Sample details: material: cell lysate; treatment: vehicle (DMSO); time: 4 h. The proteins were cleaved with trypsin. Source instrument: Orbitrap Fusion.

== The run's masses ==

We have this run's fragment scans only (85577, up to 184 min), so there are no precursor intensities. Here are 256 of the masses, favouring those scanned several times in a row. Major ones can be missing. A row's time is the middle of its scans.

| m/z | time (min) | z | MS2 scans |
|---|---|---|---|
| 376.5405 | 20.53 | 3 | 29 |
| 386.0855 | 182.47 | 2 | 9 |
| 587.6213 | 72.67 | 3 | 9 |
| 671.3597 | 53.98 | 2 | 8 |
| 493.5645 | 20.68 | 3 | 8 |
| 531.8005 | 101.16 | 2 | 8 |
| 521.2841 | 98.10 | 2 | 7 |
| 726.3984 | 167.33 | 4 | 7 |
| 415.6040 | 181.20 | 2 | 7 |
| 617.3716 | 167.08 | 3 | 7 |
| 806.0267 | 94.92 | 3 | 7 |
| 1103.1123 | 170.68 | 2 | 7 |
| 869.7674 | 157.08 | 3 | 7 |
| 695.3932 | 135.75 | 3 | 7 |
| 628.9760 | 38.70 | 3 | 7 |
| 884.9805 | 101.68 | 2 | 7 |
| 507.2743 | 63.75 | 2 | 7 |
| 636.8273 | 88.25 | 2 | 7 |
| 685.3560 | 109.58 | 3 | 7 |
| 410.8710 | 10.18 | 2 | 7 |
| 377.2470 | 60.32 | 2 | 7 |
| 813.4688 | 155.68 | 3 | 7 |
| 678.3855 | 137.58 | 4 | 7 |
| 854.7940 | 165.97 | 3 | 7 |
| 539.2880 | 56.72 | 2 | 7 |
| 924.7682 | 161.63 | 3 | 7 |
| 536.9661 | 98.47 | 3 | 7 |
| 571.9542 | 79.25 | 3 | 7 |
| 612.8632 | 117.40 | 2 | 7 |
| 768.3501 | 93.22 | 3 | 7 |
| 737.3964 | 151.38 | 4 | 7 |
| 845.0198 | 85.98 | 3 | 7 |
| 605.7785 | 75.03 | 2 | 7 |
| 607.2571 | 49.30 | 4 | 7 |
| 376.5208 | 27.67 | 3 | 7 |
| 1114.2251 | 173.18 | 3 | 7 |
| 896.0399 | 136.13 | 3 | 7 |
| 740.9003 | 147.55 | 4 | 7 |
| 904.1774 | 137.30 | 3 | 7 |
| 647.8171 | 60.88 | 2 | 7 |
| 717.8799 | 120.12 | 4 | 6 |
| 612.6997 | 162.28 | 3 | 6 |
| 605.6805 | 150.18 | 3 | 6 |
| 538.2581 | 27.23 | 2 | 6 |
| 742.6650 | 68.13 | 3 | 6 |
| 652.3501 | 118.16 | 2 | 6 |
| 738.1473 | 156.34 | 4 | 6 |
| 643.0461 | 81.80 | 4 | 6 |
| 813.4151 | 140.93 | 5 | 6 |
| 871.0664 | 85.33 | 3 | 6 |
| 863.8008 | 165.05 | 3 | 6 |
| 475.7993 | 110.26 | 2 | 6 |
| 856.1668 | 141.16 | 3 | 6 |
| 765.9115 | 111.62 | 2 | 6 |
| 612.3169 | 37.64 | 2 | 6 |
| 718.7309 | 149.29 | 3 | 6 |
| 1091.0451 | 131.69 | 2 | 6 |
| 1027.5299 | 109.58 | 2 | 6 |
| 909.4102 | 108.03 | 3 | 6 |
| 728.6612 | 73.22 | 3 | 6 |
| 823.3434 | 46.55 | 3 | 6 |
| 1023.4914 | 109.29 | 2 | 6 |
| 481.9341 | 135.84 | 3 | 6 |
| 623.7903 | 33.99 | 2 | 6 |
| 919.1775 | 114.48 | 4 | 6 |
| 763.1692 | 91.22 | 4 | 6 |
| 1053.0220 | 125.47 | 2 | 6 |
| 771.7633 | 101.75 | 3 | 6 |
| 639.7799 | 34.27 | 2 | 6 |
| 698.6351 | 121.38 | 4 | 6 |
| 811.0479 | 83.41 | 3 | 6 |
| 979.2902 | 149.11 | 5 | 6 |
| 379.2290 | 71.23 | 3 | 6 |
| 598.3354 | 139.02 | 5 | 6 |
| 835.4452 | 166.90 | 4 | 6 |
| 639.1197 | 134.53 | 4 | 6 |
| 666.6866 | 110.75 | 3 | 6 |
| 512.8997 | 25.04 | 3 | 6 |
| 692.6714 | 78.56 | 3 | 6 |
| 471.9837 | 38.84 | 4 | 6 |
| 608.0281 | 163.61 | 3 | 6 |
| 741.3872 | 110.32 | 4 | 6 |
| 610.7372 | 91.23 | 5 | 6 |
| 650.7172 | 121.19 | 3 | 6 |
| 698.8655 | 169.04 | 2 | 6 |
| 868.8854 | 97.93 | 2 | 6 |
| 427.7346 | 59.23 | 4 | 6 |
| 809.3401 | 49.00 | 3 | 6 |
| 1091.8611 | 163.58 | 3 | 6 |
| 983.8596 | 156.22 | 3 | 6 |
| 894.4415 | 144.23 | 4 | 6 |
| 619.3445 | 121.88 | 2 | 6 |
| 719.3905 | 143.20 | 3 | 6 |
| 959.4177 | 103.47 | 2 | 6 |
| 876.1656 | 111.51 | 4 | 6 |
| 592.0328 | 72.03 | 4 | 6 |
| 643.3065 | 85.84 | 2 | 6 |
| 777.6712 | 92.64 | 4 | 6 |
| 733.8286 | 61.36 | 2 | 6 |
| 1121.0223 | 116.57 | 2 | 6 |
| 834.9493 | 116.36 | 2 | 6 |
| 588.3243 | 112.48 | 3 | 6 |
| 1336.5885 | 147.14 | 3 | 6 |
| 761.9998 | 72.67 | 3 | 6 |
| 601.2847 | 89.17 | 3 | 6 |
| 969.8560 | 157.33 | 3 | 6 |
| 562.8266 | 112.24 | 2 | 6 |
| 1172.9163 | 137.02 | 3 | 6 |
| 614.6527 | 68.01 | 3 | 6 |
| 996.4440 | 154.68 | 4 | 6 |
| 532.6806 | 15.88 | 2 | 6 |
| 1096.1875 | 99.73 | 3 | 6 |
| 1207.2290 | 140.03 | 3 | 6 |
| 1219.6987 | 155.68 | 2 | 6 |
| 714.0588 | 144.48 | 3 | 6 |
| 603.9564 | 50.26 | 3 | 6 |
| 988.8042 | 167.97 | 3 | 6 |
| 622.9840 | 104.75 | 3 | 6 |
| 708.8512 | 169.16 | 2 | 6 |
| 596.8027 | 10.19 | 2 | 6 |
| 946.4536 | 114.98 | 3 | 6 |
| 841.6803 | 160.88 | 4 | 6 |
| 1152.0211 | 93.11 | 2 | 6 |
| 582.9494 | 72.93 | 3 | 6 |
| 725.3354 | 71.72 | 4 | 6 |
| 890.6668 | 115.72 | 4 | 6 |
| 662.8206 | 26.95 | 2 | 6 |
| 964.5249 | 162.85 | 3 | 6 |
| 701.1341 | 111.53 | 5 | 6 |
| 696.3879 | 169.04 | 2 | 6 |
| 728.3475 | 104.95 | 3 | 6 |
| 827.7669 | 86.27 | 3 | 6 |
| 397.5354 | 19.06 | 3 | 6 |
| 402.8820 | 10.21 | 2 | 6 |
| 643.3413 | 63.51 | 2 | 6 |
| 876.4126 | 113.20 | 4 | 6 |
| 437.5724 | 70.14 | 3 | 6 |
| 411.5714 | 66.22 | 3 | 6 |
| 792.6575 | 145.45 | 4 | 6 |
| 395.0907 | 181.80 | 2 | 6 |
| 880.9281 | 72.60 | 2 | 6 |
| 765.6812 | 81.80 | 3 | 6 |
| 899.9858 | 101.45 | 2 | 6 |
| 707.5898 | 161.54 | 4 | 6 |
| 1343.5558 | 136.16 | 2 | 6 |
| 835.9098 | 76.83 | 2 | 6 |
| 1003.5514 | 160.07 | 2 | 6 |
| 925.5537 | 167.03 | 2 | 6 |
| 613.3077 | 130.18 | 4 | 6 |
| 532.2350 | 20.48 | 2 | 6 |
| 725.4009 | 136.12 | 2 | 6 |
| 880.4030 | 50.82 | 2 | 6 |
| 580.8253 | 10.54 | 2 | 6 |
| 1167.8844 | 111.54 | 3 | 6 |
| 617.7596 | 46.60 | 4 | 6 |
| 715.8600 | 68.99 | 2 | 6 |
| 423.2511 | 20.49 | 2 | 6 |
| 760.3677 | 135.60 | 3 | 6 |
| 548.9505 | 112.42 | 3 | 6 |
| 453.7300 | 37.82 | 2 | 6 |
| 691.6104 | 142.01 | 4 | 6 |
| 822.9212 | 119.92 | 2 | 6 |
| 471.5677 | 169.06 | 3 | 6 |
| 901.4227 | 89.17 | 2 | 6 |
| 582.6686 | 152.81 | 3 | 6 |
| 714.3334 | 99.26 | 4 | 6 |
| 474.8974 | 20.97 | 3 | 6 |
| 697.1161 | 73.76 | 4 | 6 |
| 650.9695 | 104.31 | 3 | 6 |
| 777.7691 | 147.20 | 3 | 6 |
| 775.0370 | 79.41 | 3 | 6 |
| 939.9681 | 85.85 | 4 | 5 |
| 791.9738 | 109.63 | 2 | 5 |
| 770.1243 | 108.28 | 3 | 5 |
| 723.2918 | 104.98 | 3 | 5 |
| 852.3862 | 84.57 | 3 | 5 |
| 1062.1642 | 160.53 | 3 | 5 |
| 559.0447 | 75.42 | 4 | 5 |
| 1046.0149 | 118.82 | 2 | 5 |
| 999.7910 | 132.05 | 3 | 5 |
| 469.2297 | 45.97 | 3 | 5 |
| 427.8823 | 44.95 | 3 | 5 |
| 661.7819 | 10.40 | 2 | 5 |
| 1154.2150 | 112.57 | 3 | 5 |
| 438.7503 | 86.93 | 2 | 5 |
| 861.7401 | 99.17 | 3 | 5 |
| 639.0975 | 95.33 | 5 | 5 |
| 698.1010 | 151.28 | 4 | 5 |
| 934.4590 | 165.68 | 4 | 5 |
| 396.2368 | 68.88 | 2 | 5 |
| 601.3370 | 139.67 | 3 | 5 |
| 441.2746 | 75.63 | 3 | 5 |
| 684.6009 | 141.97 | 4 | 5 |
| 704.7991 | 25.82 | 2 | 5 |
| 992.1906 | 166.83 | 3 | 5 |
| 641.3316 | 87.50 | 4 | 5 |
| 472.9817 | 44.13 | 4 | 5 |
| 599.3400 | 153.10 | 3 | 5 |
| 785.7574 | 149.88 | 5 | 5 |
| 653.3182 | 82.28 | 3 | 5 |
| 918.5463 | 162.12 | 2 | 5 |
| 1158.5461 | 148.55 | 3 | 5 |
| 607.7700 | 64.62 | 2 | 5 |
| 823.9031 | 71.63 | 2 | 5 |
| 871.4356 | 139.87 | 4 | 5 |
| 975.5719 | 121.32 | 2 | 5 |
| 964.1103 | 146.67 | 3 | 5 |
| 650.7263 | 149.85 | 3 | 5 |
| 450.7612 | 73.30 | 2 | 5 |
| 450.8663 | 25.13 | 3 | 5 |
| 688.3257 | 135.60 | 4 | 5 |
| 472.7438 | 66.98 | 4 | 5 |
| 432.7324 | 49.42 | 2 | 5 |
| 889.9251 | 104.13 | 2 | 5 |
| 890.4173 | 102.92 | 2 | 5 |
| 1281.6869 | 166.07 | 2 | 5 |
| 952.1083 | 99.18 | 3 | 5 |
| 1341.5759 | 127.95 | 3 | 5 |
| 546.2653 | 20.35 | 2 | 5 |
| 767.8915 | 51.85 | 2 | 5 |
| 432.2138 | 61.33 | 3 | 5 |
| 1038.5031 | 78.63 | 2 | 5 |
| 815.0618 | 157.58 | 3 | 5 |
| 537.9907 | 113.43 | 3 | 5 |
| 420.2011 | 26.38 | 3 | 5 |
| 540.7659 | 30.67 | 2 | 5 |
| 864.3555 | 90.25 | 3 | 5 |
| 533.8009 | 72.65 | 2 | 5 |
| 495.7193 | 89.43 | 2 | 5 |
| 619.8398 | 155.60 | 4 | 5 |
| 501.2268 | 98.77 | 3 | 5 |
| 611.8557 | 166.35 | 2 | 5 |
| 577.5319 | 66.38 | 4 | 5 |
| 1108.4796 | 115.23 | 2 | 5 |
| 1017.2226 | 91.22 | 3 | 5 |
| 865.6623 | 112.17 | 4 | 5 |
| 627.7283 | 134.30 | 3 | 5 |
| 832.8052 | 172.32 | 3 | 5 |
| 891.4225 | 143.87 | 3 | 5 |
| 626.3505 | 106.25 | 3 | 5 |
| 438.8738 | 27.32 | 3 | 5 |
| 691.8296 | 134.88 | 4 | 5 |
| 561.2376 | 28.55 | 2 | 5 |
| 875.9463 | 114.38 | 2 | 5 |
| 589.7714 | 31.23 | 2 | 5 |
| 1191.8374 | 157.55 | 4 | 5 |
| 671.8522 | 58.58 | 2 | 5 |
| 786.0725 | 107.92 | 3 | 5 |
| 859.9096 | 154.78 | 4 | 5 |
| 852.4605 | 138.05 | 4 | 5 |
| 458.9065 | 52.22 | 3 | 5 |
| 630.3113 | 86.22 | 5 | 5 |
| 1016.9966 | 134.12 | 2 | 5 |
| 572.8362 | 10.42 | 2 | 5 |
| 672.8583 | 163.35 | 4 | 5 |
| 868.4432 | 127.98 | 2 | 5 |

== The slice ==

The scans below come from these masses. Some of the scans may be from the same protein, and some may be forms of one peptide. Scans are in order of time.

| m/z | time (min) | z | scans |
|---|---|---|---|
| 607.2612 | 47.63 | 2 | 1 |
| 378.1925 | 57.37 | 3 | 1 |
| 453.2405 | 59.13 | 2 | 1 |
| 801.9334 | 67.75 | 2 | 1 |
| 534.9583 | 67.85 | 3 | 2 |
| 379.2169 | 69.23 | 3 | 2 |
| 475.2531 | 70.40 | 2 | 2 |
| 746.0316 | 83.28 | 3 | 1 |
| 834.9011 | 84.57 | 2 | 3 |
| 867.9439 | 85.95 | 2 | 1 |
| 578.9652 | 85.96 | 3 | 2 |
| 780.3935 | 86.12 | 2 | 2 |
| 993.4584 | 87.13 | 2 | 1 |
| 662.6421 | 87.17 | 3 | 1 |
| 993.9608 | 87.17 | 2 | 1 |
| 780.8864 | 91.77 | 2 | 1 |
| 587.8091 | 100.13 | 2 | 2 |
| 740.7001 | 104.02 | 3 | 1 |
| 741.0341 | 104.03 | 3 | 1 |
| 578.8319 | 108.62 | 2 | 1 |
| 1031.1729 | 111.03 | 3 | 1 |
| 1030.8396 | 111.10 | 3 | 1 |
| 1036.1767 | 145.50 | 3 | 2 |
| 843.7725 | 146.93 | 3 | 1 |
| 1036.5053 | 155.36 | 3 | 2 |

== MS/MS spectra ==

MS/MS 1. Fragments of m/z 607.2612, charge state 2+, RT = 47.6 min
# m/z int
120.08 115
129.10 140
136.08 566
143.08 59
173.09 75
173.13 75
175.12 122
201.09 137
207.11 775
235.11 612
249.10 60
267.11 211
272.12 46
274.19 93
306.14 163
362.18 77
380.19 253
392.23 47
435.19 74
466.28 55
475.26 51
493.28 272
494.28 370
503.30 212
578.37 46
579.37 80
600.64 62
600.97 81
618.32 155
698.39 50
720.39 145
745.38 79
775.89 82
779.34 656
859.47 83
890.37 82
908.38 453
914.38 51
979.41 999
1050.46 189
Marked peaks: y1 +R = 175.12; y2 +V = 274.19; y4 +TQ = 503.30; y5 +D = 618.32; y6 +C[+58.0055] = 779.34; y7 +E = 908.38; y8 +A = 979.41; y9 +A = 1050.46; b2 +YA = 235.11; b3 +A = 306.14; b4 +E = 435.19; y7-H2O = 890.37; a2 = 207.11; int AA = 143.08; int AE-CO = 173.09; int AE = 201.09; int AAE = 272.12; imm. Y = 136.08
Candidate sequences:
  YAAEC[+58.0055]DTQVR - 90%

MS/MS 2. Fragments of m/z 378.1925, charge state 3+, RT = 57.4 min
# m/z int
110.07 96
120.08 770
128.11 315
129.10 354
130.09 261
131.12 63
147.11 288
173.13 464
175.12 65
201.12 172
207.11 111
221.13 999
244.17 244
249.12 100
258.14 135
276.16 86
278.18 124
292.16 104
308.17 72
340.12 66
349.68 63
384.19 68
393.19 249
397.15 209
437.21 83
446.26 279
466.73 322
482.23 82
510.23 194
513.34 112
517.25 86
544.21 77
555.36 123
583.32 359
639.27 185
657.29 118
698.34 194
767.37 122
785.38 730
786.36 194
Marked peaks: y1 +K = 147.11; y2 +E = 276.16; y4 +GI = 446.26; y5 +H = 583.32; y5²⁺ = 292.16; y6 +D = 698.34; y6²⁺ = 349.68; y7 +S = 785.38; y7²⁺ = 393.19; y8²⁺ +F = 466.73; y9²⁺ +T = 517.25; b2 +VT = 201.12; y1-H2O = 129.10; y1-NH3 = 130.09; y2-H2O = 258.14; y7-H2O = 767.37; y7-H2O²⁺ = 384.19; a2 = 173.13; int TF-CO = 221.13; int TF = 249.12; int HGI = 308.17; int SDH = 340.12; int SDHG = 397.15; int HGIE = 437.21; imm. H = 110.07; imm. F = 120.08
Candidate sequences:
  VTFSDHGIEK - 99%

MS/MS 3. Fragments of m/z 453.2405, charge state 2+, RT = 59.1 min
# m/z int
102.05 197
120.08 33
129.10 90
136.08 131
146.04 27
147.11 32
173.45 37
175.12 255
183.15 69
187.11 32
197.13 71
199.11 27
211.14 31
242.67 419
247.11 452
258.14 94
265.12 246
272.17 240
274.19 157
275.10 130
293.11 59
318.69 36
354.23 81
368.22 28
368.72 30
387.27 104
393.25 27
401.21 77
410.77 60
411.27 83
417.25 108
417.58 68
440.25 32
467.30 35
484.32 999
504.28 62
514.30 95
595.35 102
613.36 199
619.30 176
Marked peaks: y1 +R = 175.12; y2 +V = 274.19; y3 +I = 387.27; y4 +P = 484.32; y4²⁺ = 242.67; y5 +E = 613.36; b2 +EY = 293.11; y4-NH3 = 467.30; y5-H2O = 595.35; b2-H2O = 275.10; a1 = 102.05; a2 = 265.12; int PI-CO = 183.15; int PI = 211.14; imm. Y = 136.08
Candidate sequences:
  EYEPIVR - 99%

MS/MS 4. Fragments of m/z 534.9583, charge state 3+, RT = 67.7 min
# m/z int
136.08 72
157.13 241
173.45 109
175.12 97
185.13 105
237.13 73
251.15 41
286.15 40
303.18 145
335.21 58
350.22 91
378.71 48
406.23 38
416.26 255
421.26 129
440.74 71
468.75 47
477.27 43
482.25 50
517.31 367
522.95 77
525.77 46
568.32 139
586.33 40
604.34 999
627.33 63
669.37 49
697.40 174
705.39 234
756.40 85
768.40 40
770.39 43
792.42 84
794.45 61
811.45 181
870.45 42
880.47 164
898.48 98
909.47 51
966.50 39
Marked peaks: y1 +R = 175.12; y2 +Q = 303.18; y3 +L = 416.26; y4 +T = 517.31; y5 +S = 604.34; y6 +T = 705.39; y7 +S = 792.42; b2 +AI = 185.13; b4 +VH = 421.26; b6 +IY = 697.40; b7 +N = 811.45; b7²⁺ = 406.23; b8 +S = 898.48; y2-NH3 = 286.15; y5-H2O = 586.33; b8-H2O = 880.47; b8-H2O²⁺ = 440.74; a2 = 157.13; int VH = 237.13; int HI = 251.15; int IVH = 350.22; imm. Y = 136.08
Candidate sequences:
  AIVHIYNSTSTLQR - 99%

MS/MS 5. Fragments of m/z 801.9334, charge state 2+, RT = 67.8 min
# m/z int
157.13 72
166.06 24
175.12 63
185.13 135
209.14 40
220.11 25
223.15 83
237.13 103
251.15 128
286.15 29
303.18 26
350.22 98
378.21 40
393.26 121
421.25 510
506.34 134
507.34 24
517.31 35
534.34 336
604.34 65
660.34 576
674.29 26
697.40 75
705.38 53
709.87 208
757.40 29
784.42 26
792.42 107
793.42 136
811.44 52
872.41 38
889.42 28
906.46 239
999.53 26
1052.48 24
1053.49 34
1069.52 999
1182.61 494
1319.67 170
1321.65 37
Same neutral mass as scan 4, in a different charge state and at about the same time. The peaks in common include scan 4's b6, b7, y1, y2, y4, y5, y6 and y7.
Marked peaks: y1 +R = 175.12; y2 +Q = 303.18; y4 +TL = 517.31; y5 +S = 604.34; y6 +T = 705.38; y7 +S = 792.42; y8 +N = 906.46; y9 +Y = 1069.52; y10 +I = 1182.61; y11 +H = 1319.67; y11²⁺ = 660.34; y12²⁺ +V = 709.87; b2 +AI = 185.13; b4 +VH = 421.25; b5 +I = 534.34; b6 +Y = 697.40; b7 +N = 811.44; b9 +ST = 999.53; y2-NH3 = 286.15; y13-H2O²⁺ = 757.40; a2 = 157.13; a4 = 393.26; a5 = 506.34; prec-NH3²⁺ = 793.42; int VH-CO = 209.14; int HI-CO = 223.15; int VH = 237.13; int HI = 251.15; int IVH = 350.22
Candidate sequences:
  AIVHIYNSTSTLQR - 99%

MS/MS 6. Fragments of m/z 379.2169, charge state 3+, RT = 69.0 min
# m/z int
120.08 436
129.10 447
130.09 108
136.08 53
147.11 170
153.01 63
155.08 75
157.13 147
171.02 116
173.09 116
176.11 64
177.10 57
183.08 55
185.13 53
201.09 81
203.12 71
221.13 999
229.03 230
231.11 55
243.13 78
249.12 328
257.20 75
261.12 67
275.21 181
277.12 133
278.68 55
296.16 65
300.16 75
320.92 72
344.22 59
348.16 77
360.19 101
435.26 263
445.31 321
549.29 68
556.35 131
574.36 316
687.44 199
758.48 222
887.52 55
Marked peaks: y1 +K = 147.11; y2 +K = 275.21; y4 +GI = 445.31; y5 +E = 574.36; y6 +L = 687.44; y6²⁺ = 344.22; y7 +A = 758.48; y8 +E = 887.52; b2 +TF = 249.12; y1-H2O = 129.10; y1-NH3 = 130.09; y2-H2O = 257.20; y5-H2O = 556.35; y5-H2O²⁺ = 278.68; y8-H2O²⁺ = 435.26; b2-H2O = 231.11; a2 = 221.13; int AL-CO = 157.13; int EA-CO = 173.09; int EA-H2O = 183.08; int AL = 185.13; int EA = 201.09; int LE = 243.13; int FE = 277.12; int LEG = 300.16; int FEA = 348.16; imm. F = 120.08
Candidate sequences:
  TFEALEGIKK - 99%

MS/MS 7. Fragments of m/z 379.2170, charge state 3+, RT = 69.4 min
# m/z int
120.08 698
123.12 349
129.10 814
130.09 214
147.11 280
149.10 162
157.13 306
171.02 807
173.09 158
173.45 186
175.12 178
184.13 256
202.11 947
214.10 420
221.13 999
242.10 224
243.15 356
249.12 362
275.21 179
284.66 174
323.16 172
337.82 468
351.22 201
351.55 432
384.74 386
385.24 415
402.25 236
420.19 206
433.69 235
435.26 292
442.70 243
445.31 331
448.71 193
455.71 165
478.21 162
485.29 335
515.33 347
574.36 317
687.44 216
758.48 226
Same precursor as scan 6 and at about the same time. The peaks in common include that scan's b2, y1, y2, y4, y5, y6 and y7.
Marked peaks: y1 +K = 147.11; y2 +K = 275.21; y4 +GI = 445.31; y5 +E = 574.36; y6 +L = 687.44; y7 +A = 758.48; b2 +TF = 249.12; y1-H2O = 129.10; y1-NH3 = 130.09; y8-H2O²⁺ = 435.26; a2 = 221.13; imm. F = 120.08
Candidate sequences:
  TFEALEGIKK - 99%

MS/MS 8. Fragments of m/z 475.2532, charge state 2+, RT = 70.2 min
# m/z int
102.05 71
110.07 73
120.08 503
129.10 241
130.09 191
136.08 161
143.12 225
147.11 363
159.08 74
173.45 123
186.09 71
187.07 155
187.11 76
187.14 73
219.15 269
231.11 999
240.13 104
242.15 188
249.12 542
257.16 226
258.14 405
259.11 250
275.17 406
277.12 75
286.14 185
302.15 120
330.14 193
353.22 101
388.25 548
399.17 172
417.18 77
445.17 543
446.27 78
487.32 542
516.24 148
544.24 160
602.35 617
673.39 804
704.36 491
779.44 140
Marked peaks: y1 +K = 147.11; y2 +Q = 275.17; y3 +I = 388.25; y4 +V = 487.32; y5 +D = 602.35; y6 +A = 673.39; b2 +EF = 277.12; y1-H2O = 129.10; y1-NH3 = 130.09; y2-H2O = 257.16; y2-NH3 = 258.14; b2-H2O = 259.11; b3-H2O = 330.14; b4-H2O = 445.17; b5-H2O = 544.24; a1 = 102.05; a2 = 249.12; int AD-CO = 159.08; int AD = 187.07; int IQ = 242.15; int ADV = 286.14; imm. F = 120.08
Candidate sequences:
  EFADVIQK - 99%

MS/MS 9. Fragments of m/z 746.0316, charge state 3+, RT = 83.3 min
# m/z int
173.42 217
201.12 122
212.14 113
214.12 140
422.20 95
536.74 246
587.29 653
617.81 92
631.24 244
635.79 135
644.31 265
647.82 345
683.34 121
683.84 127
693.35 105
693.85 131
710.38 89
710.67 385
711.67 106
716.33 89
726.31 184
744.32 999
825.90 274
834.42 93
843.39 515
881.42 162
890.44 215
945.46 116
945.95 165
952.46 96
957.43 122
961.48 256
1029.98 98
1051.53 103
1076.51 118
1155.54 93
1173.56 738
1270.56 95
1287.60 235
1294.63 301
Marked peaks: y10 = 1294.63; y10²⁺ = 647.82; y11²⁺ +A = 683.34; y14²⁺ +GEV = 825.90; b2 +IS = 201.12; y15-NH3²⁺ = 881.42; y16-NH3²⁺ = 945.46; y11²⁺ isotope = 683.84
Candidate sequences:
  ISEQQGEVAPEQIM[Oxidation]EEFKK - 60%
  something else - 40%

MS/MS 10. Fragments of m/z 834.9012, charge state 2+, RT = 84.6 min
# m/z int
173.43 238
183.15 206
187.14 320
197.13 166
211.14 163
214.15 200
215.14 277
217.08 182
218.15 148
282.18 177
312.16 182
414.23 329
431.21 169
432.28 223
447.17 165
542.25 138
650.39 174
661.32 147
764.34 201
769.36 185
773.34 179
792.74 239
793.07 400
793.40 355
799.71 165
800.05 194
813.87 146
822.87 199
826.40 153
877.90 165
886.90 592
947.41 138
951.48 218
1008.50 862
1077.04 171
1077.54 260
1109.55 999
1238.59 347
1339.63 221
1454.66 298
Marked peaks: y2 +AK = 218.15; y4 +TL = 432.28; y6 +FA = 650.39; y9 +DGE = 951.48; y10 +G = 1008.50; y11 +T = 1109.55; y12 +E = 1238.59; y13 +T = 1339.63; y14 +D = 1454.66; b2 +IT = 215.14; b4 +DT = 431.21; y15-H2O²⁺ = 769.36; b2-H2O = 197.13; b3-H2O = 312.16; b5-H2O = 542.25; a2 = 187.14; int TD = 217.08; int TDTE = 447.17
Candidate sequences:
  ITDTETGDGEFATLAK - 99%

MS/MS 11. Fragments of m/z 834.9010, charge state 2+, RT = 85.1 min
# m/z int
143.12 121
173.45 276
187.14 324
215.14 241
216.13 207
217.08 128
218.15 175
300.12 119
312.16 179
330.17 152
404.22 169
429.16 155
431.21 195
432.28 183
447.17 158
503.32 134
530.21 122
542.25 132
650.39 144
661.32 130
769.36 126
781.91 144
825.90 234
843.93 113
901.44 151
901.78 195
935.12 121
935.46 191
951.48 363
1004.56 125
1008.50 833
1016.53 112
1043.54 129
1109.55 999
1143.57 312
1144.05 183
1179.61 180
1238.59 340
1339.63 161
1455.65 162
Same precursor as scan 10. Shared peaks include that scan's y2, y4, y6, y9, y10, y11, y12 and y13.
Marked peaks: y2 +AK = 218.15; y4 +TL = 432.28; y5 +A = 503.32; y6 +F = 650.39; y9 +DGE = 951.48; y10 +G = 1008.50; y11 +T = 1109.55; y12 +E = 1238.59; y13 +T = 1339.63; b2 +IT = 215.14; b3 +D = 330.17; b4 +T = 431.21; y15-H2O²⁺ = 769.36; b3-H2O = 312.16; b5-H2O = 542.25; a2 = 187.14; prec-H2O²⁺ = 825.90; int TD = 217.08; int TDTE = 447.17
Candidate sequences:
  ITDTETGDGEFATLAK - 99%

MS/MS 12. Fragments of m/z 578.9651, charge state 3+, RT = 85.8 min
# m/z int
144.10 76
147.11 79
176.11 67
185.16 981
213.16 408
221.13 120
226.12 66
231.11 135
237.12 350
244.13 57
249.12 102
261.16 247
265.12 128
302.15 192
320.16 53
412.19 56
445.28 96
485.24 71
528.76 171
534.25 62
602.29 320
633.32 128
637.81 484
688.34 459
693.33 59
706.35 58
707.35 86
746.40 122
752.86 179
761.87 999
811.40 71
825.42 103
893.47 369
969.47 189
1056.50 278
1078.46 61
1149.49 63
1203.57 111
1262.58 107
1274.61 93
Marked peaks: y1 +K = 147.11; y2 +N = 261.16; y4 +AI = 445.28; y7 +HQD = 825.42; y9 +GS = 969.47; y9²⁺ = 485.24; y10 +S = 1056.50; y10²⁺ = 528.76; y11 +F = 1203.57; y11²⁺ = 602.29; y12 +A = 1274.61; y12²⁺ = 637.81; y13²⁺ +T = 688.34; y14²⁺ +F = 761.87; y15²⁺ +V = 811.40; b2 +LV = 213.16; y2-NH3 = 244.13; y14-H2O²⁺ = 752.86; a2 = 185.16; int FT-CO = 221.13; int FT-H2O = 231.11; int FT = 249.12; int FTA-H2O = 302.15; int FTA = 320.16
Candidate sequences:
  LVFTAFSGSHQDAINK - 99%

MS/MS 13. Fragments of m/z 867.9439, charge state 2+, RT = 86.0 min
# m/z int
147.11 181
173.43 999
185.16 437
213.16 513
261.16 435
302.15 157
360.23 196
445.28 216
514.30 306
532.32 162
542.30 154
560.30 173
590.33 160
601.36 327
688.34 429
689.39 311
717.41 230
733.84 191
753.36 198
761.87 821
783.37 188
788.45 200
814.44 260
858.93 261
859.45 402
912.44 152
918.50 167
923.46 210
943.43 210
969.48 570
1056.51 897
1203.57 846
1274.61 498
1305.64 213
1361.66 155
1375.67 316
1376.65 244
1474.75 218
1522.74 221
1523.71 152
Same neutral mass as scan 12, at another charge and at about the same time. The peaks in common include scan 12's y2, y4, y9, y10, y11, y12, y13²⁺ and y14²⁺.
Marked peaks: y1 +K = 147.11; y2 +N = 261.16; y4 +AI = 445.28; y5 +D = 560.30; y8 +SHQ = 912.44; y9 +G = 969.48; y10 +S = 1056.51; y11 +F = 1203.57; y12 +A = 1274.61; y13 +T = 1375.67; y13²⁺ = 688.34; y14 +F = 1522.74; y14²⁺ = 761.87; b2 +LV = 213.16; b3 +F = 360.23; b5 +TA = 532.32; b13 = 1361.66; b14 +I = 1474.75; y5-H2O = 542.30; y14-NH3²⁺ = 753.36; b5-H2O = 514.30; a2 = 185.16; prec-H2O²⁺ = 858.93; prec-NH3²⁺ = 859.45
Candidate sequences:
  LVFTAFSGSHQDAINK - 99%

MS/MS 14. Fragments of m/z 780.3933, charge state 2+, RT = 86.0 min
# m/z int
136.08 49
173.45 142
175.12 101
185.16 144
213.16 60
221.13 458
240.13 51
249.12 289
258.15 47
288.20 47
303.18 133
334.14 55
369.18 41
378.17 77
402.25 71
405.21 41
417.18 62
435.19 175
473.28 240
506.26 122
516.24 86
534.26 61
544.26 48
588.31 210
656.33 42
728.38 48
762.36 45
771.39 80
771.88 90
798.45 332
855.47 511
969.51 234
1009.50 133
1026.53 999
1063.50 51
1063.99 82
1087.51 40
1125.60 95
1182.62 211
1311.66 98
Marked peaks: y1 +R = 175.12; y2 +Q = 303.18; y3 +V = 402.25; y4 +A = 473.28; y5 +D = 588.31; y7 +PI = 798.45; y8 +G = 855.47; y9 +N = 969.51; y10 +G = 1026.53; y11 +V = 1125.60; y12 +G = 1182.62; y13 +E = 1311.66; y13²⁺ = 656.33; b2 +TF = 249.12; b3 +E = 378.17; b4 +G = 435.19; b5 +V = 534.26; b11 = 1087.51; y10-NH3 = 1009.50; b4-H2O = 417.18; b5-H2O = 516.24; a2 = 221.13; a5 = 506.26; prec-H2O²⁺ = 771.39; prec-NH3²⁺ = 771.88; int FEG = 334.14
Candidate sequences:
  TFEGVGNGPIDAVQR - 99%

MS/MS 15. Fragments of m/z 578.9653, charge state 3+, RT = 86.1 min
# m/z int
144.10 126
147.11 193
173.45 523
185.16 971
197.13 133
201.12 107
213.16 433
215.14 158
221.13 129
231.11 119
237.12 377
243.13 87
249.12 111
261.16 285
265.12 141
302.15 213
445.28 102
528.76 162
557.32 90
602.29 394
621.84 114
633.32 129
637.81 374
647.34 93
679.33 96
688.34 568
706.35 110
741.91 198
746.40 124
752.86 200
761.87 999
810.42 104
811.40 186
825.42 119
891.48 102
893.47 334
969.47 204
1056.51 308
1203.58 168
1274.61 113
The same precursor as scan 12 and at about the same time. Recurring here: scan 12's y10²⁺, y11, y11²⁺, y12, y12²⁺, y13²⁺, y14²⁺ and y15²⁺.
Marked peaks: y1 +K = 147.11; y2 +N = 261.16; y4 +AI = 445.28; y7 +HQD = 825.42; y9 +GS = 969.47; y10 +S = 1056.51; y10²⁺ = 528.76; y11 +F = 1203.58; y11²⁺ = 602.29; y12 +A = 1274.61; y12²⁺ = 637.81; y13²⁺ +T = 688.34; y14²⁺ +F = 761.87; y15²⁺ +V = 811.40; b2 +LV = 213.16; y13-H2O²⁺ = 679.33; y14-H2O²⁺ = 752.86; a2 = 185.16; int FT-CO = 221.13; int FT-H2O = 231.11; int FT = 249.12
Candidate sequences:
  LVFTAFSGSHQDAINK - 99%

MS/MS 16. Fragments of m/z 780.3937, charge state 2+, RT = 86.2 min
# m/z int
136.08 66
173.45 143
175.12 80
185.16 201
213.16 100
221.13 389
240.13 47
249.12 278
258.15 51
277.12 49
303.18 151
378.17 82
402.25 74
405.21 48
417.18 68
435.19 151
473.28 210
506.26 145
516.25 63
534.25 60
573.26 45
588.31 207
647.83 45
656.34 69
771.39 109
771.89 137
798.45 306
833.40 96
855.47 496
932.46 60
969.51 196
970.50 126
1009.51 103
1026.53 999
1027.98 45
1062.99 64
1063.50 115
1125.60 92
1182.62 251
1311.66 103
The same precursor as scan 14 and at about the same time. Shared peaks include that scan's y7, y8, y9, y10, y11, y12, y13 and y13²⁺.
Marked peaks: y1 +R = 175.12; y2 +Q = 303.18; y3 +V = 402.25; y4 +A = 473.28; y5 +D = 588.31; y7 +PI = 798.45; y8 +G = 855.47; y9 +N = 969.51; y10 +G = 1026.53; y11 +V = 1125.60; y12 +G = 1182.62; y13 +E = 1311.66; y13²⁺ = 656.34; b2 +TF = 249.12; b3 +E = 378.17; b4 +G = 435.19; b5 +V = 534.25; y10-NH3 = 1009.51; y13-NH3²⁺ = 647.83; b4-H2O = 417.18; b5-H2O = 516.25; b6-H2O = 573.26; a2 = 221.13; a5 = 506.26; prec-H2O²⁺ = 771.39; prec-NH3²⁺ = 771.89; int FE = 277.12
Candidate sequences:
  TFEGVGNGPIDAVQR - 99%

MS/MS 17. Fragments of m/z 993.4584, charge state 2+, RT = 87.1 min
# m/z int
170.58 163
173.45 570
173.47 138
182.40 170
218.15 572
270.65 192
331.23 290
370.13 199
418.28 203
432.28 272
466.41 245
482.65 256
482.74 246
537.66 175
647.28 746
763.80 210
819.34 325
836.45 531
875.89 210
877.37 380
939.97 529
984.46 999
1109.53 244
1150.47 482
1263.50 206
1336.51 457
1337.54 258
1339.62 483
Relative to scan 10, this peptide measures about 317.11 Da heavier. Recurring here: that scan's y2, y4, y11 and y13.
Marked peaks: y2 +AK = 218.15; y3 +L = 331.23; y4 +T = 432.28; y8 = 836.45; y11 +TGD = 1109.53; y13 +TE = 1339.62; b5 = 647.28; b7 +TE = 877.37; b10 +TGD = 1150.47; b12 +GE = 1336.51; b15-H2O²⁺ = 819.34; b16-H2O²⁺ = 875.89; prec-H2O²⁺ = 984.46
Candidate sequences:
  C[+58.0055]RITDTETGDGEFATLAK - 90%

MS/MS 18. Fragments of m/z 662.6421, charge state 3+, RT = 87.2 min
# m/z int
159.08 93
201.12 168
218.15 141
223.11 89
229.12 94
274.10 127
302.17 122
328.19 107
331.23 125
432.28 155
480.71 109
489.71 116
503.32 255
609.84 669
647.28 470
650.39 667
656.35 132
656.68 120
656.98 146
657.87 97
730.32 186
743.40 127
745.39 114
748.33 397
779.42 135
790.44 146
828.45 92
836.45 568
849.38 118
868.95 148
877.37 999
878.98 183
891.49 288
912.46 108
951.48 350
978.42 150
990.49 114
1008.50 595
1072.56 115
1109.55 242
Same neutral mass as scan 17, at another charge and at about the same time. The peaks in common include that scan's b5, b7, y2, y3, y4, y8 and y11.
Marked peaks: y2 +AK = 218.15; y3 +L = 331.23; y4 +T = 432.28; y5 +A = 503.32; y6 +F = 650.39; y7 +E = 779.42; y8 +G = 836.45; y9 +D = 951.48; y10 +G = 1008.50; y11 +T = 1109.55; b5 = 647.28; b6 +T = 748.33; b7 +E = 877.37; b8 +T = 978.42; b8²⁺ = 489.71; y2-NH3 = 201.12; y10-H2O = 990.49; b6-H2O = 730.32; b8-H2O²⁺ = 480.71; int TG = 159.08; int TGD = 274.10
Candidate sequences:
  C[+58.0055]RITDTETGDGEFATLAK - 90%

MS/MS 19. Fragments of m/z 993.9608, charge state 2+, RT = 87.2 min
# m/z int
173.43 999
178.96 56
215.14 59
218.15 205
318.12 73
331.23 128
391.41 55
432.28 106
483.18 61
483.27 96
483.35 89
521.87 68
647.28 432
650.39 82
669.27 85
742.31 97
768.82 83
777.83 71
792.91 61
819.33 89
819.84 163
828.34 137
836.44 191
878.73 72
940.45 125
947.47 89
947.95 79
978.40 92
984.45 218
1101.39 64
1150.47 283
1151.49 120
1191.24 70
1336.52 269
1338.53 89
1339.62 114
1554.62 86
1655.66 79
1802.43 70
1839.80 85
Marked peaks: y2 +AK = 218.15; y3 +L = 331.23; y4 +T = 432.28; y6 +FA = 650.39; y8 +GE = 836.44; y13 = 1339.62; b2 +C[+58.0055]R = 318.12; b5 +ITD = 647.28; b8 +TET = 978.40; b10 +GD = 1150.47; b12 +GE = 1336.52; b13²⁺ +F = 742.31; b14 +A = 1554.62; b14²⁺ = 777.83; b15 +T = 1655.66; b15²⁺ = 828.34; b17 +LA = 1839.80; b14-H2O²⁺ = 768.82; b15-H2O²⁺ = 819.33; b15-NH3²⁺ = 819.84; prec-H2O²⁺ = 984.45; int IT = 215.14
Candidate sequences:
  C[+58.0055]RITDTETGDGEFATLAK as its M+1 isotope - 90%

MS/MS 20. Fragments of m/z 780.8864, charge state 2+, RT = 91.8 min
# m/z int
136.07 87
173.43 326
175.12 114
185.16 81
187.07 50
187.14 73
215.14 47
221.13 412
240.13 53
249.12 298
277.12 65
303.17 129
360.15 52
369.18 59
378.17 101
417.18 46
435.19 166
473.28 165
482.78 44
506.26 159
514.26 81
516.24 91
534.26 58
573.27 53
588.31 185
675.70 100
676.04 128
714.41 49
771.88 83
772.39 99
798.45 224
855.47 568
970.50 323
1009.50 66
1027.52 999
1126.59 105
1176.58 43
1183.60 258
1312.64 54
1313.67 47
Compared with scan 16, the neutral mass is about 0.99 Da heavier. Recurring here: scan 16's b4, b5, y1, y2, y4, y5, y7 and y8. Shifted by that mass: that scan's y9 to 970.50, y10 to 1027.52, y11 to 1126.59, y12 to 1183.60, y13 to 1312.64.
Marked peaks: y1 +R = 175.12; y2 +Q = 303.17; y4 +AV = 473.28; y5 +D = 588.31; y7 +PI = 798.45; y8 +G = 855.47; y9 +N[Deamidated] = 970.50; y10 +G = 1027.52; y10²⁺ = 514.26; y11 +V = 1126.59; y12 +G = 1183.60; y13 +E = 1312.64; b2 +TF = 249.12; b3 +E = 378.17; b4 +G = 435.19; b5 +V = 534.26; y10-H2O = 1009.50; b3-H2O = 360.15; b4-H2O = 417.18; b5-H2O = 516.24; b6-H2O = 573.27; a2 = 221.13; a5 = 506.26; prec-H2O²⁺ = 771.88; int EG = 187.07; int FE = 277.12; prec-H2O²⁺ isotope = 772.39
Candidate sequences:
  TFEGVGN[Deamidated]GPIDAVQR - 99%

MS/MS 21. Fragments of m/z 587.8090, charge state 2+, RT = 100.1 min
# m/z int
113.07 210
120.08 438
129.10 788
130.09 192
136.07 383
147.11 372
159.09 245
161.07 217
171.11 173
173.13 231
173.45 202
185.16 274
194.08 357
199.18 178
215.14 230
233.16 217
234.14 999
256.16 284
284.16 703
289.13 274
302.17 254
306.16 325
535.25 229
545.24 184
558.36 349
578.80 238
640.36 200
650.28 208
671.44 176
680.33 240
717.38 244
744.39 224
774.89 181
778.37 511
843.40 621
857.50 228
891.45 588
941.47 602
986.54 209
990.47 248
Marked peaks: y1 +K = 147.11; y5 = 558.36; y6 +L = 671.44; y8 +DA = 857.50; y9 +E = 986.54; y1-H2O = 129.10; y1-NH3 = 130.09; a2 = 161.07; prec-H2O²⁺ = 578.80
Candidate sequences:
  GMEDALGIQIK - 85%
  something else - 15%

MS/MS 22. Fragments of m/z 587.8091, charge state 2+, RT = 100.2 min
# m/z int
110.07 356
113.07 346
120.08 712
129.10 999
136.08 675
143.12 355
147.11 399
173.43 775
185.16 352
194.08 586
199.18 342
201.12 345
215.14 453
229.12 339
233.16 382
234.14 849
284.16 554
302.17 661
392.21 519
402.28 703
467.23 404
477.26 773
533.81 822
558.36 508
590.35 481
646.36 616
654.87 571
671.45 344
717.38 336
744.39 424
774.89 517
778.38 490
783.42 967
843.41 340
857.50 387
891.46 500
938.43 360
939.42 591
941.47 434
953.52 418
Same precursor as scan 21 and at about the same time. Shared peaks include that scan's y1, y5, y6 and y8.
Marked peaks: y1 +K = 147.11; y5 = 558.36; y6 +L = 671.45; y8 +DA = 857.50; y1-H2O = 129.10
Candidate sequences:
  GMEDALGIQIK - 85%
  something else - 15%

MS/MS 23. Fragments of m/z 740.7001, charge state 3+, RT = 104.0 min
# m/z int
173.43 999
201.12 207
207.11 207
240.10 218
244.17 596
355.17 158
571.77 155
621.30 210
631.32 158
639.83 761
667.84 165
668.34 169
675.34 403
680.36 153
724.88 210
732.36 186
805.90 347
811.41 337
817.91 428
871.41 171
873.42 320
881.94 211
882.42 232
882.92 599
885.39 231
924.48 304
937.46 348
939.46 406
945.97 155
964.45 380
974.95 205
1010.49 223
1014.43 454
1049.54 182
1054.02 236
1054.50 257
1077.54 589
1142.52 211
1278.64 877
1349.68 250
Marked peaks: y5 = 680.36; y6 +M = 811.41; y7 +I = 924.48; y10 +PEQ = 1278.64; y10²⁺ = 639.83; y11 +A = 1349.68; y11²⁺ = 675.34; y12²⁺ +V = 724.88; y14²⁺ +GE = 817.91; y15²⁺ +Q = 881.94; y16²⁺ +Q = 945.97; y17²⁺ +E = 1010.49; y18²⁺ +S = 1054.02; b2 +IS = 201.12; b8 = 871.41; y10-NH3²⁺ = 631.32; y15-NH3²⁺ = 873.42; y16-NH3²⁺ = 937.46
Candidate sequences:
  ISEQQGEVAPEQIMEEFKK - 99%

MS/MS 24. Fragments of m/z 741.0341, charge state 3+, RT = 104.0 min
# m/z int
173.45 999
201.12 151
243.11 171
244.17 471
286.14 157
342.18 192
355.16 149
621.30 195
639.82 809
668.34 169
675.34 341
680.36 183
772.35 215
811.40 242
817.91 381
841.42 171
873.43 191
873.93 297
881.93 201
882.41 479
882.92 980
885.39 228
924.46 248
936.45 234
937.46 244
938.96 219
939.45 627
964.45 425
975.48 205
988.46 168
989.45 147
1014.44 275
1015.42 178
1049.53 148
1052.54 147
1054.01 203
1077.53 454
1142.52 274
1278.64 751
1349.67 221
Marked peaks: y5 = 680.36; y6 +M = 811.40; y8 +QI = 1052.54; y10 +PE = 1278.64; y10²⁺ = 639.82; y11 +A = 1349.67; y11²⁺ = 675.34; y14²⁺ +GEV = 817.91; y15²⁺ +Q = 881.93; y18²⁺ +SEQ = 1054.01; b2 +IS = 201.12; b7 = 772.35; y15-NH3²⁺ = 873.43; y16-NH3²⁺ = 937.46; int GEV = 286.14; int PEQ = 355.16; y15-NH3²⁺ isotope = 873.93
Candidate sequences:
  ISEQQGEVAPEQIMEEFKK as its M+1 isotope - 98%

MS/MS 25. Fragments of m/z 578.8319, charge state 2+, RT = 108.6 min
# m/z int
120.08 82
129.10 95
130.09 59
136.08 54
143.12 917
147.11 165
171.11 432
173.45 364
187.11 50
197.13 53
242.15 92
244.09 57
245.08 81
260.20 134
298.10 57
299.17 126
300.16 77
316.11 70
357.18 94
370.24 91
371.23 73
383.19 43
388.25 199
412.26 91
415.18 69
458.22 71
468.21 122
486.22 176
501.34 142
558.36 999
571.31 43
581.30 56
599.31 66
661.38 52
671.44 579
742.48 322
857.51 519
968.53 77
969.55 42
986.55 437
Marked peaks: y1 +K = 147.11; y2 +I = 260.20; y3 +Q = 388.25; y4 +I = 501.34; y5 +G = 558.36; y6 +L = 671.44; y7 +A = 742.48; y8 +D = 857.51; y9 +E = 986.55; b2 +GL = 171.11; b3 +E = 300.16; b4 +D = 415.18; b5 +A = 486.22; b6 +L = 599.31; y1-H2O = 129.10; y1-NH3 = 130.09; y3-H2O = 370.24; y3-NH3 = 371.23; y9-H2O = 968.53; b5-H2O = 468.21; b6-H2O = 581.30; a2 = 143.12; a5 = 458.22; a6 = 571.31; int IQ = 242.15; int ED = 245.08; int EDA-H2O = 298.10; int GIQ = 299.17; int EDA = 316.11; int DALG = 357.18; int LGIQ = 412.26
Candidate sequences:
  GLEDALGIQIK - 99%

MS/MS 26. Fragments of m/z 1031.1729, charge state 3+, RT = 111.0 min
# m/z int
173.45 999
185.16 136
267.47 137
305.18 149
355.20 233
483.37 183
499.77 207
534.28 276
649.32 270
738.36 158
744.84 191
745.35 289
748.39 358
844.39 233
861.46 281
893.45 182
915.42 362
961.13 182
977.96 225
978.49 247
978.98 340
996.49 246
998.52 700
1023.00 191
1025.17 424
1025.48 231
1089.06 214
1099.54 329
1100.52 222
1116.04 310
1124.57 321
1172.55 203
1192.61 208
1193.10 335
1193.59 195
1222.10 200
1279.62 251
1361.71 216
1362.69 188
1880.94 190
Marked peaks: y3 +TGK = 305.18; y6 +DQT = 649.32; y7 +V = 748.39; y8 +L = 861.46; y9 +H = 998.52; y9²⁺ = 499.77; y12 +SYI = 1361.71; y20²⁺ = 996.49; y24²⁺ = 1192.61; b7 = 844.39; b8 +A = 915.42; b10 +LA = 1099.54; y21-H2O²⁺ = 1023.00; a2 = 185.16; prec-NH3³⁺ = 1025.17
Candidate sequences:
  VLDYSEHALASGSGAEAASYIHLVDQTTGK as its M+1 isotope - 90%

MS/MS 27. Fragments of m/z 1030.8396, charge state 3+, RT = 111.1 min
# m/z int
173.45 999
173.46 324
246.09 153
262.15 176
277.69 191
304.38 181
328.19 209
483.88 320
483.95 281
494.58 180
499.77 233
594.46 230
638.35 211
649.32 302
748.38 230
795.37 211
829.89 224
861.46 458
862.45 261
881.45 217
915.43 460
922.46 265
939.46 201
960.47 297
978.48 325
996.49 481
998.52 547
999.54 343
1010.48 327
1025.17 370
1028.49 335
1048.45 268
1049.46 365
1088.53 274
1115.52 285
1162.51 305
Marked peaks: y6 = 649.32; y7 +V = 748.38; y8 +L = 861.46; y9 +H = 998.52; y9²⁺ = 499.77; y20²⁺ = 996.49; y22²⁺ +LA = 1088.53; b3 +VLD = 328.19; b8 = 915.43; b9 +L = 1028.49; b17²⁺ = 829.89; b22²⁺ = 1115.52; b9-H2O = 1010.48; prec-NH3³⁺ = 1025.17
Candidate sequences:
  VLDYSEHALASGSGAEAASYIHLVDQTTGK - 90%

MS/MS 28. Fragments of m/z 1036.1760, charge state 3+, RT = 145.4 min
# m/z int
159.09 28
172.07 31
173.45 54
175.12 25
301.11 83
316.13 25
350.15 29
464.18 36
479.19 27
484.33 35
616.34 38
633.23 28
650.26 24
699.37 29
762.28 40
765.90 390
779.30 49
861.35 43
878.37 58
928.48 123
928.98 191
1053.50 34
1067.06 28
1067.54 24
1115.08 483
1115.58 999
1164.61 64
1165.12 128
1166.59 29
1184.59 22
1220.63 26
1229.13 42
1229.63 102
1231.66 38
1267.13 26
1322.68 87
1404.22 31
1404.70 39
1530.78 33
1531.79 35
Marked peaks: y1 +R = 175.12; y4 +PIV = 484.33; y10 = 1231.66; y10²⁺ = 616.34; y13 +PSD = 1530.78; y13²⁺ = 765.90; y16²⁺ +PID = 928.48; y19²⁺ +PYL = 1115.08; y20²⁺ +V = 1164.61; y21²⁺ +E = 1229.13; b2 +NG = 172.07; b3 +E = 301.11; b4 +Y = 464.18; b5 +W = 650.26; b6 +E = 779.30; b7 +V = 878.37; y21-NH3²⁺ = 1220.63; b5-NH3 = 633.23; b6-NH3 = 762.28; b7-NH3 = 861.35; int WE = 316.13; int EYW = 479.19; int PYLPID = 699.37; imm. W = 159.09; y16²⁺ isotope = 928.98; y19²⁺ isotope = 1115.58; y20²⁺ isotope = 1165.12; y21²⁺ isotope = 1229.63; y13 isotope = 1531.79
Candidate sequences:
  NGEYWEVPYLPIDPSDIGREYEPIVR - 90%

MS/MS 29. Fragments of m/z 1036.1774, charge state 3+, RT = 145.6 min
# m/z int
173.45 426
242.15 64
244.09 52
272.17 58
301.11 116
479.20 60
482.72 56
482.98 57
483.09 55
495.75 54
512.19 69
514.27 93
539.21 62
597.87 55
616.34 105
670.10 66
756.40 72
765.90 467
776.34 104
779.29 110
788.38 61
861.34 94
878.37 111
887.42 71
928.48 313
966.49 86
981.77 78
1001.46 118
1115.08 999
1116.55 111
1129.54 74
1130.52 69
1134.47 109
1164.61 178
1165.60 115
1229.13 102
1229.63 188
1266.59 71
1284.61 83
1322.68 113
The same precursor as scan 28 and at about the same time. Shared peaks include scan 28's b3, b7, y10²⁺, y13²⁺, y16²⁺, y19²⁺, y20²⁺ and y21²⁺.
Marked peaks: y10²⁺ = 616.34; y13²⁺ +PSD = 765.90; y16²⁺ +PID = 928.48; y19²⁺ +PYL = 1115.08; y20²⁺ +V = 1164.61; y21²⁺ +E = 1229.13; b3 +NGE = 301.11; b7 = 878.37; b7-NH3 = 861.34; y21²⁺ isotope = 1229.63
Candidate sequences:
  NGEYWEVPYLPIDPSDIGREYEPIVR - 90%

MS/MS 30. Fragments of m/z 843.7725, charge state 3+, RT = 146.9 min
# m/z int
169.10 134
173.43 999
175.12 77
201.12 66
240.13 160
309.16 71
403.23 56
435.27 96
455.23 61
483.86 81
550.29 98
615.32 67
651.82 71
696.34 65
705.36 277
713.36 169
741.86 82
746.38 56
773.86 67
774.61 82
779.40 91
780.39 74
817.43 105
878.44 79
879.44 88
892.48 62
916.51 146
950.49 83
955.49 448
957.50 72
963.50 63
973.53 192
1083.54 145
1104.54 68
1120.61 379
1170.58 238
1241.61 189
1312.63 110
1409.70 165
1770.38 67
Marked peaks: y1 +R = 175.12; y3 +FL = 435.27; y4 +D = 550.29; y5 +Y = 713.36; y7 +IE = 955.49; y8 +Q = 1083.54; y9 +S = 1170.58; y10 +A = 1241.61; y11 +A = 1312.63; y12 +P = 1409.70; y12²⁺ = 705.36; b7 = 817.43; b8 +V = 916.51; b9 +G = 973.53; b10 +F = 1120.61; y5-NH3 = 696.34; b15-NH3²⁺ = 779.40; int PA = 169.10; int PAA = 240.13
Candidate sequences:
  LGFKEIEVGFPAASQIEYDFLR - 99%

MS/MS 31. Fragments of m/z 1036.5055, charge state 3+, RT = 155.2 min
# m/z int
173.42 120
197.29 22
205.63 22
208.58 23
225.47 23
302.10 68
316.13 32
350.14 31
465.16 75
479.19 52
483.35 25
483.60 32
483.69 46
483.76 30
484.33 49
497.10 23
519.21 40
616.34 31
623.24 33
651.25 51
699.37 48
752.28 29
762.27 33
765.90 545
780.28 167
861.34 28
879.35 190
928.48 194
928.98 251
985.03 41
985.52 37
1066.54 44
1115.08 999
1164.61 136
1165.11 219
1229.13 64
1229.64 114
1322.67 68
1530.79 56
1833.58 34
Compared with scan 29, this peptide measures about 0.98 Da heavier. Recurring here: that scan's y10²⁺, y13²⁺, y16²⁺, y19²⁺, y20²⁺ and y21²⁺. Moved by the same mass: that scan's b3 to 302.10, b7 to 879.35.
Marked peaks: y4 = 484.33; y10²⁺ = 616.34; y13 +PSD = 1530.79; y13²⁺ = 765.90; y16²⁺ +PID = 928.48; y17²⁺ +L = 985.03; y18²⁺ +Y = 1066.54; y19²⁺ +P = 1115.08; y20²⁺ +V = 1164.61; y21²⁺ +E = 1229.13; b3 +N[Deamidated]GE = 302.10; b4 +Y = 465.16; b5 +W = 651.25; b6 +E = 780.28; b7 +V = 879.35; b6-H2O = 762.27; b7-H2O = 861.34; int WE = 316.13; int EYW = 479.19; int EYEP = 519.21; int PYLPID = 699.37; y16²⁺ isotope = 928.98; y20²⁺ isotope = 1165.11; y21²⁺ isotope = 1229.64
Candidate sequences:
  N[Deamidated]GEYWEVPYLPIDPSDIGREYEPIVR - 90%

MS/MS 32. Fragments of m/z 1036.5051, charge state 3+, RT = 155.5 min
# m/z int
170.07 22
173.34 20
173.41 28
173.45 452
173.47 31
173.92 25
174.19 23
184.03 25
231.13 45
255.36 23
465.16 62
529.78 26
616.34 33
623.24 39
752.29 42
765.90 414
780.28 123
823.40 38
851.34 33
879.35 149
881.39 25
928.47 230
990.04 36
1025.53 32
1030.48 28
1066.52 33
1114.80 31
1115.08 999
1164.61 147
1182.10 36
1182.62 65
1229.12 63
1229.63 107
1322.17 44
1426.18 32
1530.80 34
Same precursor as scan 31 and at about the same time. Recurring here: scan 31's b6, b7, y10²⁺, y13, y13²⁺, y16²⁺, y19²⁺ and y20²⁺.
Marked peaks: y10²⁺ = 616.34; y13 +PSD = 1530.80; y13²⁺ = 765.90; y14²⁺ +D = 823.40; y16²⁺ +PI = 928.47; y19²⁺ +PYL = 1115.08; y20²⁺ +V = 1164.61; y22²⁺ +WE = 1322.17; b4 = 465.16; b6 +WE = 780.28; b7 +V = 879.35; a6 = 752.29
Candidate sequences:
  N[Deamidated]GEYWEVPYLPIDPSDIGREYEPIVR - 85%
  something else - 15%

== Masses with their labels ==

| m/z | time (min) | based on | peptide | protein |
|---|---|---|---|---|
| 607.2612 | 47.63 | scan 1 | YAAEC[+58.0055]DTQVR | leuA |
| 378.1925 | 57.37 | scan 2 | VTFSDHGIEK | leuA |
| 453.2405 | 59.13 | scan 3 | EYEPIVR | leuA |
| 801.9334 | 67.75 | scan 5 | AIVHIYNSTSTLQR | leuA |
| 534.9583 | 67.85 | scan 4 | AIVHIYNSTSTLQR | leuA |
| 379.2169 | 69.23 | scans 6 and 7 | TFEALEGIKK | leuA |
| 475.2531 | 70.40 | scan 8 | EFADVIQK | leuA |
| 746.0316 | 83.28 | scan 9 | ISEQQGEVAPEQIM[Oxidation]EEFKK (uncertain) | leuA, if the peptide is right |
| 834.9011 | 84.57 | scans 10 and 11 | ITDTETGDGEFATLAK | leuA |
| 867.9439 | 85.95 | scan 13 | LVFTAFSGSHQDAINK | leuA |
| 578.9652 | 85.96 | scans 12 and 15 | LVFTAFSGSHQDAINK | leuA |
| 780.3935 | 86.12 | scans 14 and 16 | TFEGVGNGPIDAVQR | leuA |
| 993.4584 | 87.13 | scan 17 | C[+58.0055]RITDTETGDGEFATLAK | leuA |
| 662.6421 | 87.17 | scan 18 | C[+58.0055]RITDTETGDGEFATLAK | leuA |
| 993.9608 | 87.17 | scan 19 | C[+58.0055]RITDTETGDGEFATLAK as its M+1 isotope | leuA |
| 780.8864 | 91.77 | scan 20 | TFEGVGN[Deamidated]GPIDAVQR | leuA |
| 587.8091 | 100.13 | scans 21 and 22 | GMEDALGIQIK | a variant or close relative of leuA |
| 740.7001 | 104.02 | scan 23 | ISEQQGEVAPEQIMEEFKK | leuA |
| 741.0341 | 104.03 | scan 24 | ISEQQGEVAPEQIMEEFKK as its M+1 isotope | leuA |
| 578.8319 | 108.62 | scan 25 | GLEDALGIQIK | leuA |
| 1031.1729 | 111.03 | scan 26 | VLDYSEHALASGSGAEAASYIHLVDQTTGK as its M+1 isotope | a variant or close relative of leuA |
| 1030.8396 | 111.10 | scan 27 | VLDYSEHALASGSGAEAASYIHLVDQTTGK | a variant or close relative of leuA |
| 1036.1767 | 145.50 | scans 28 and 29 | NGEYWEVPYLPIDPSDIGREYEPIVR | leuA |
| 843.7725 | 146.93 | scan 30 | LGFKEIEVGFPAASQIEYDFLR | leuA |
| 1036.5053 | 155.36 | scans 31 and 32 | N[Deamidated]GEYWEVPYLPIDPSDIGREYEPIVR | leuA |

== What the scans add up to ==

- Scans 1, 2, 3, 4, 5, 6, 7, 8, 10, 11, 12, 13, 14, 15, 16, 17, 18, 19, 20, 21, 22, 23, 24, 25, 26, 27, 28, 29, 30, 31 and 32: 16 peptides of 2-isopropylmalate synthase (leuA, A0ABV1D0U2, Enterocloster hominis) or of its close relatives. Scan 9 may belong here too.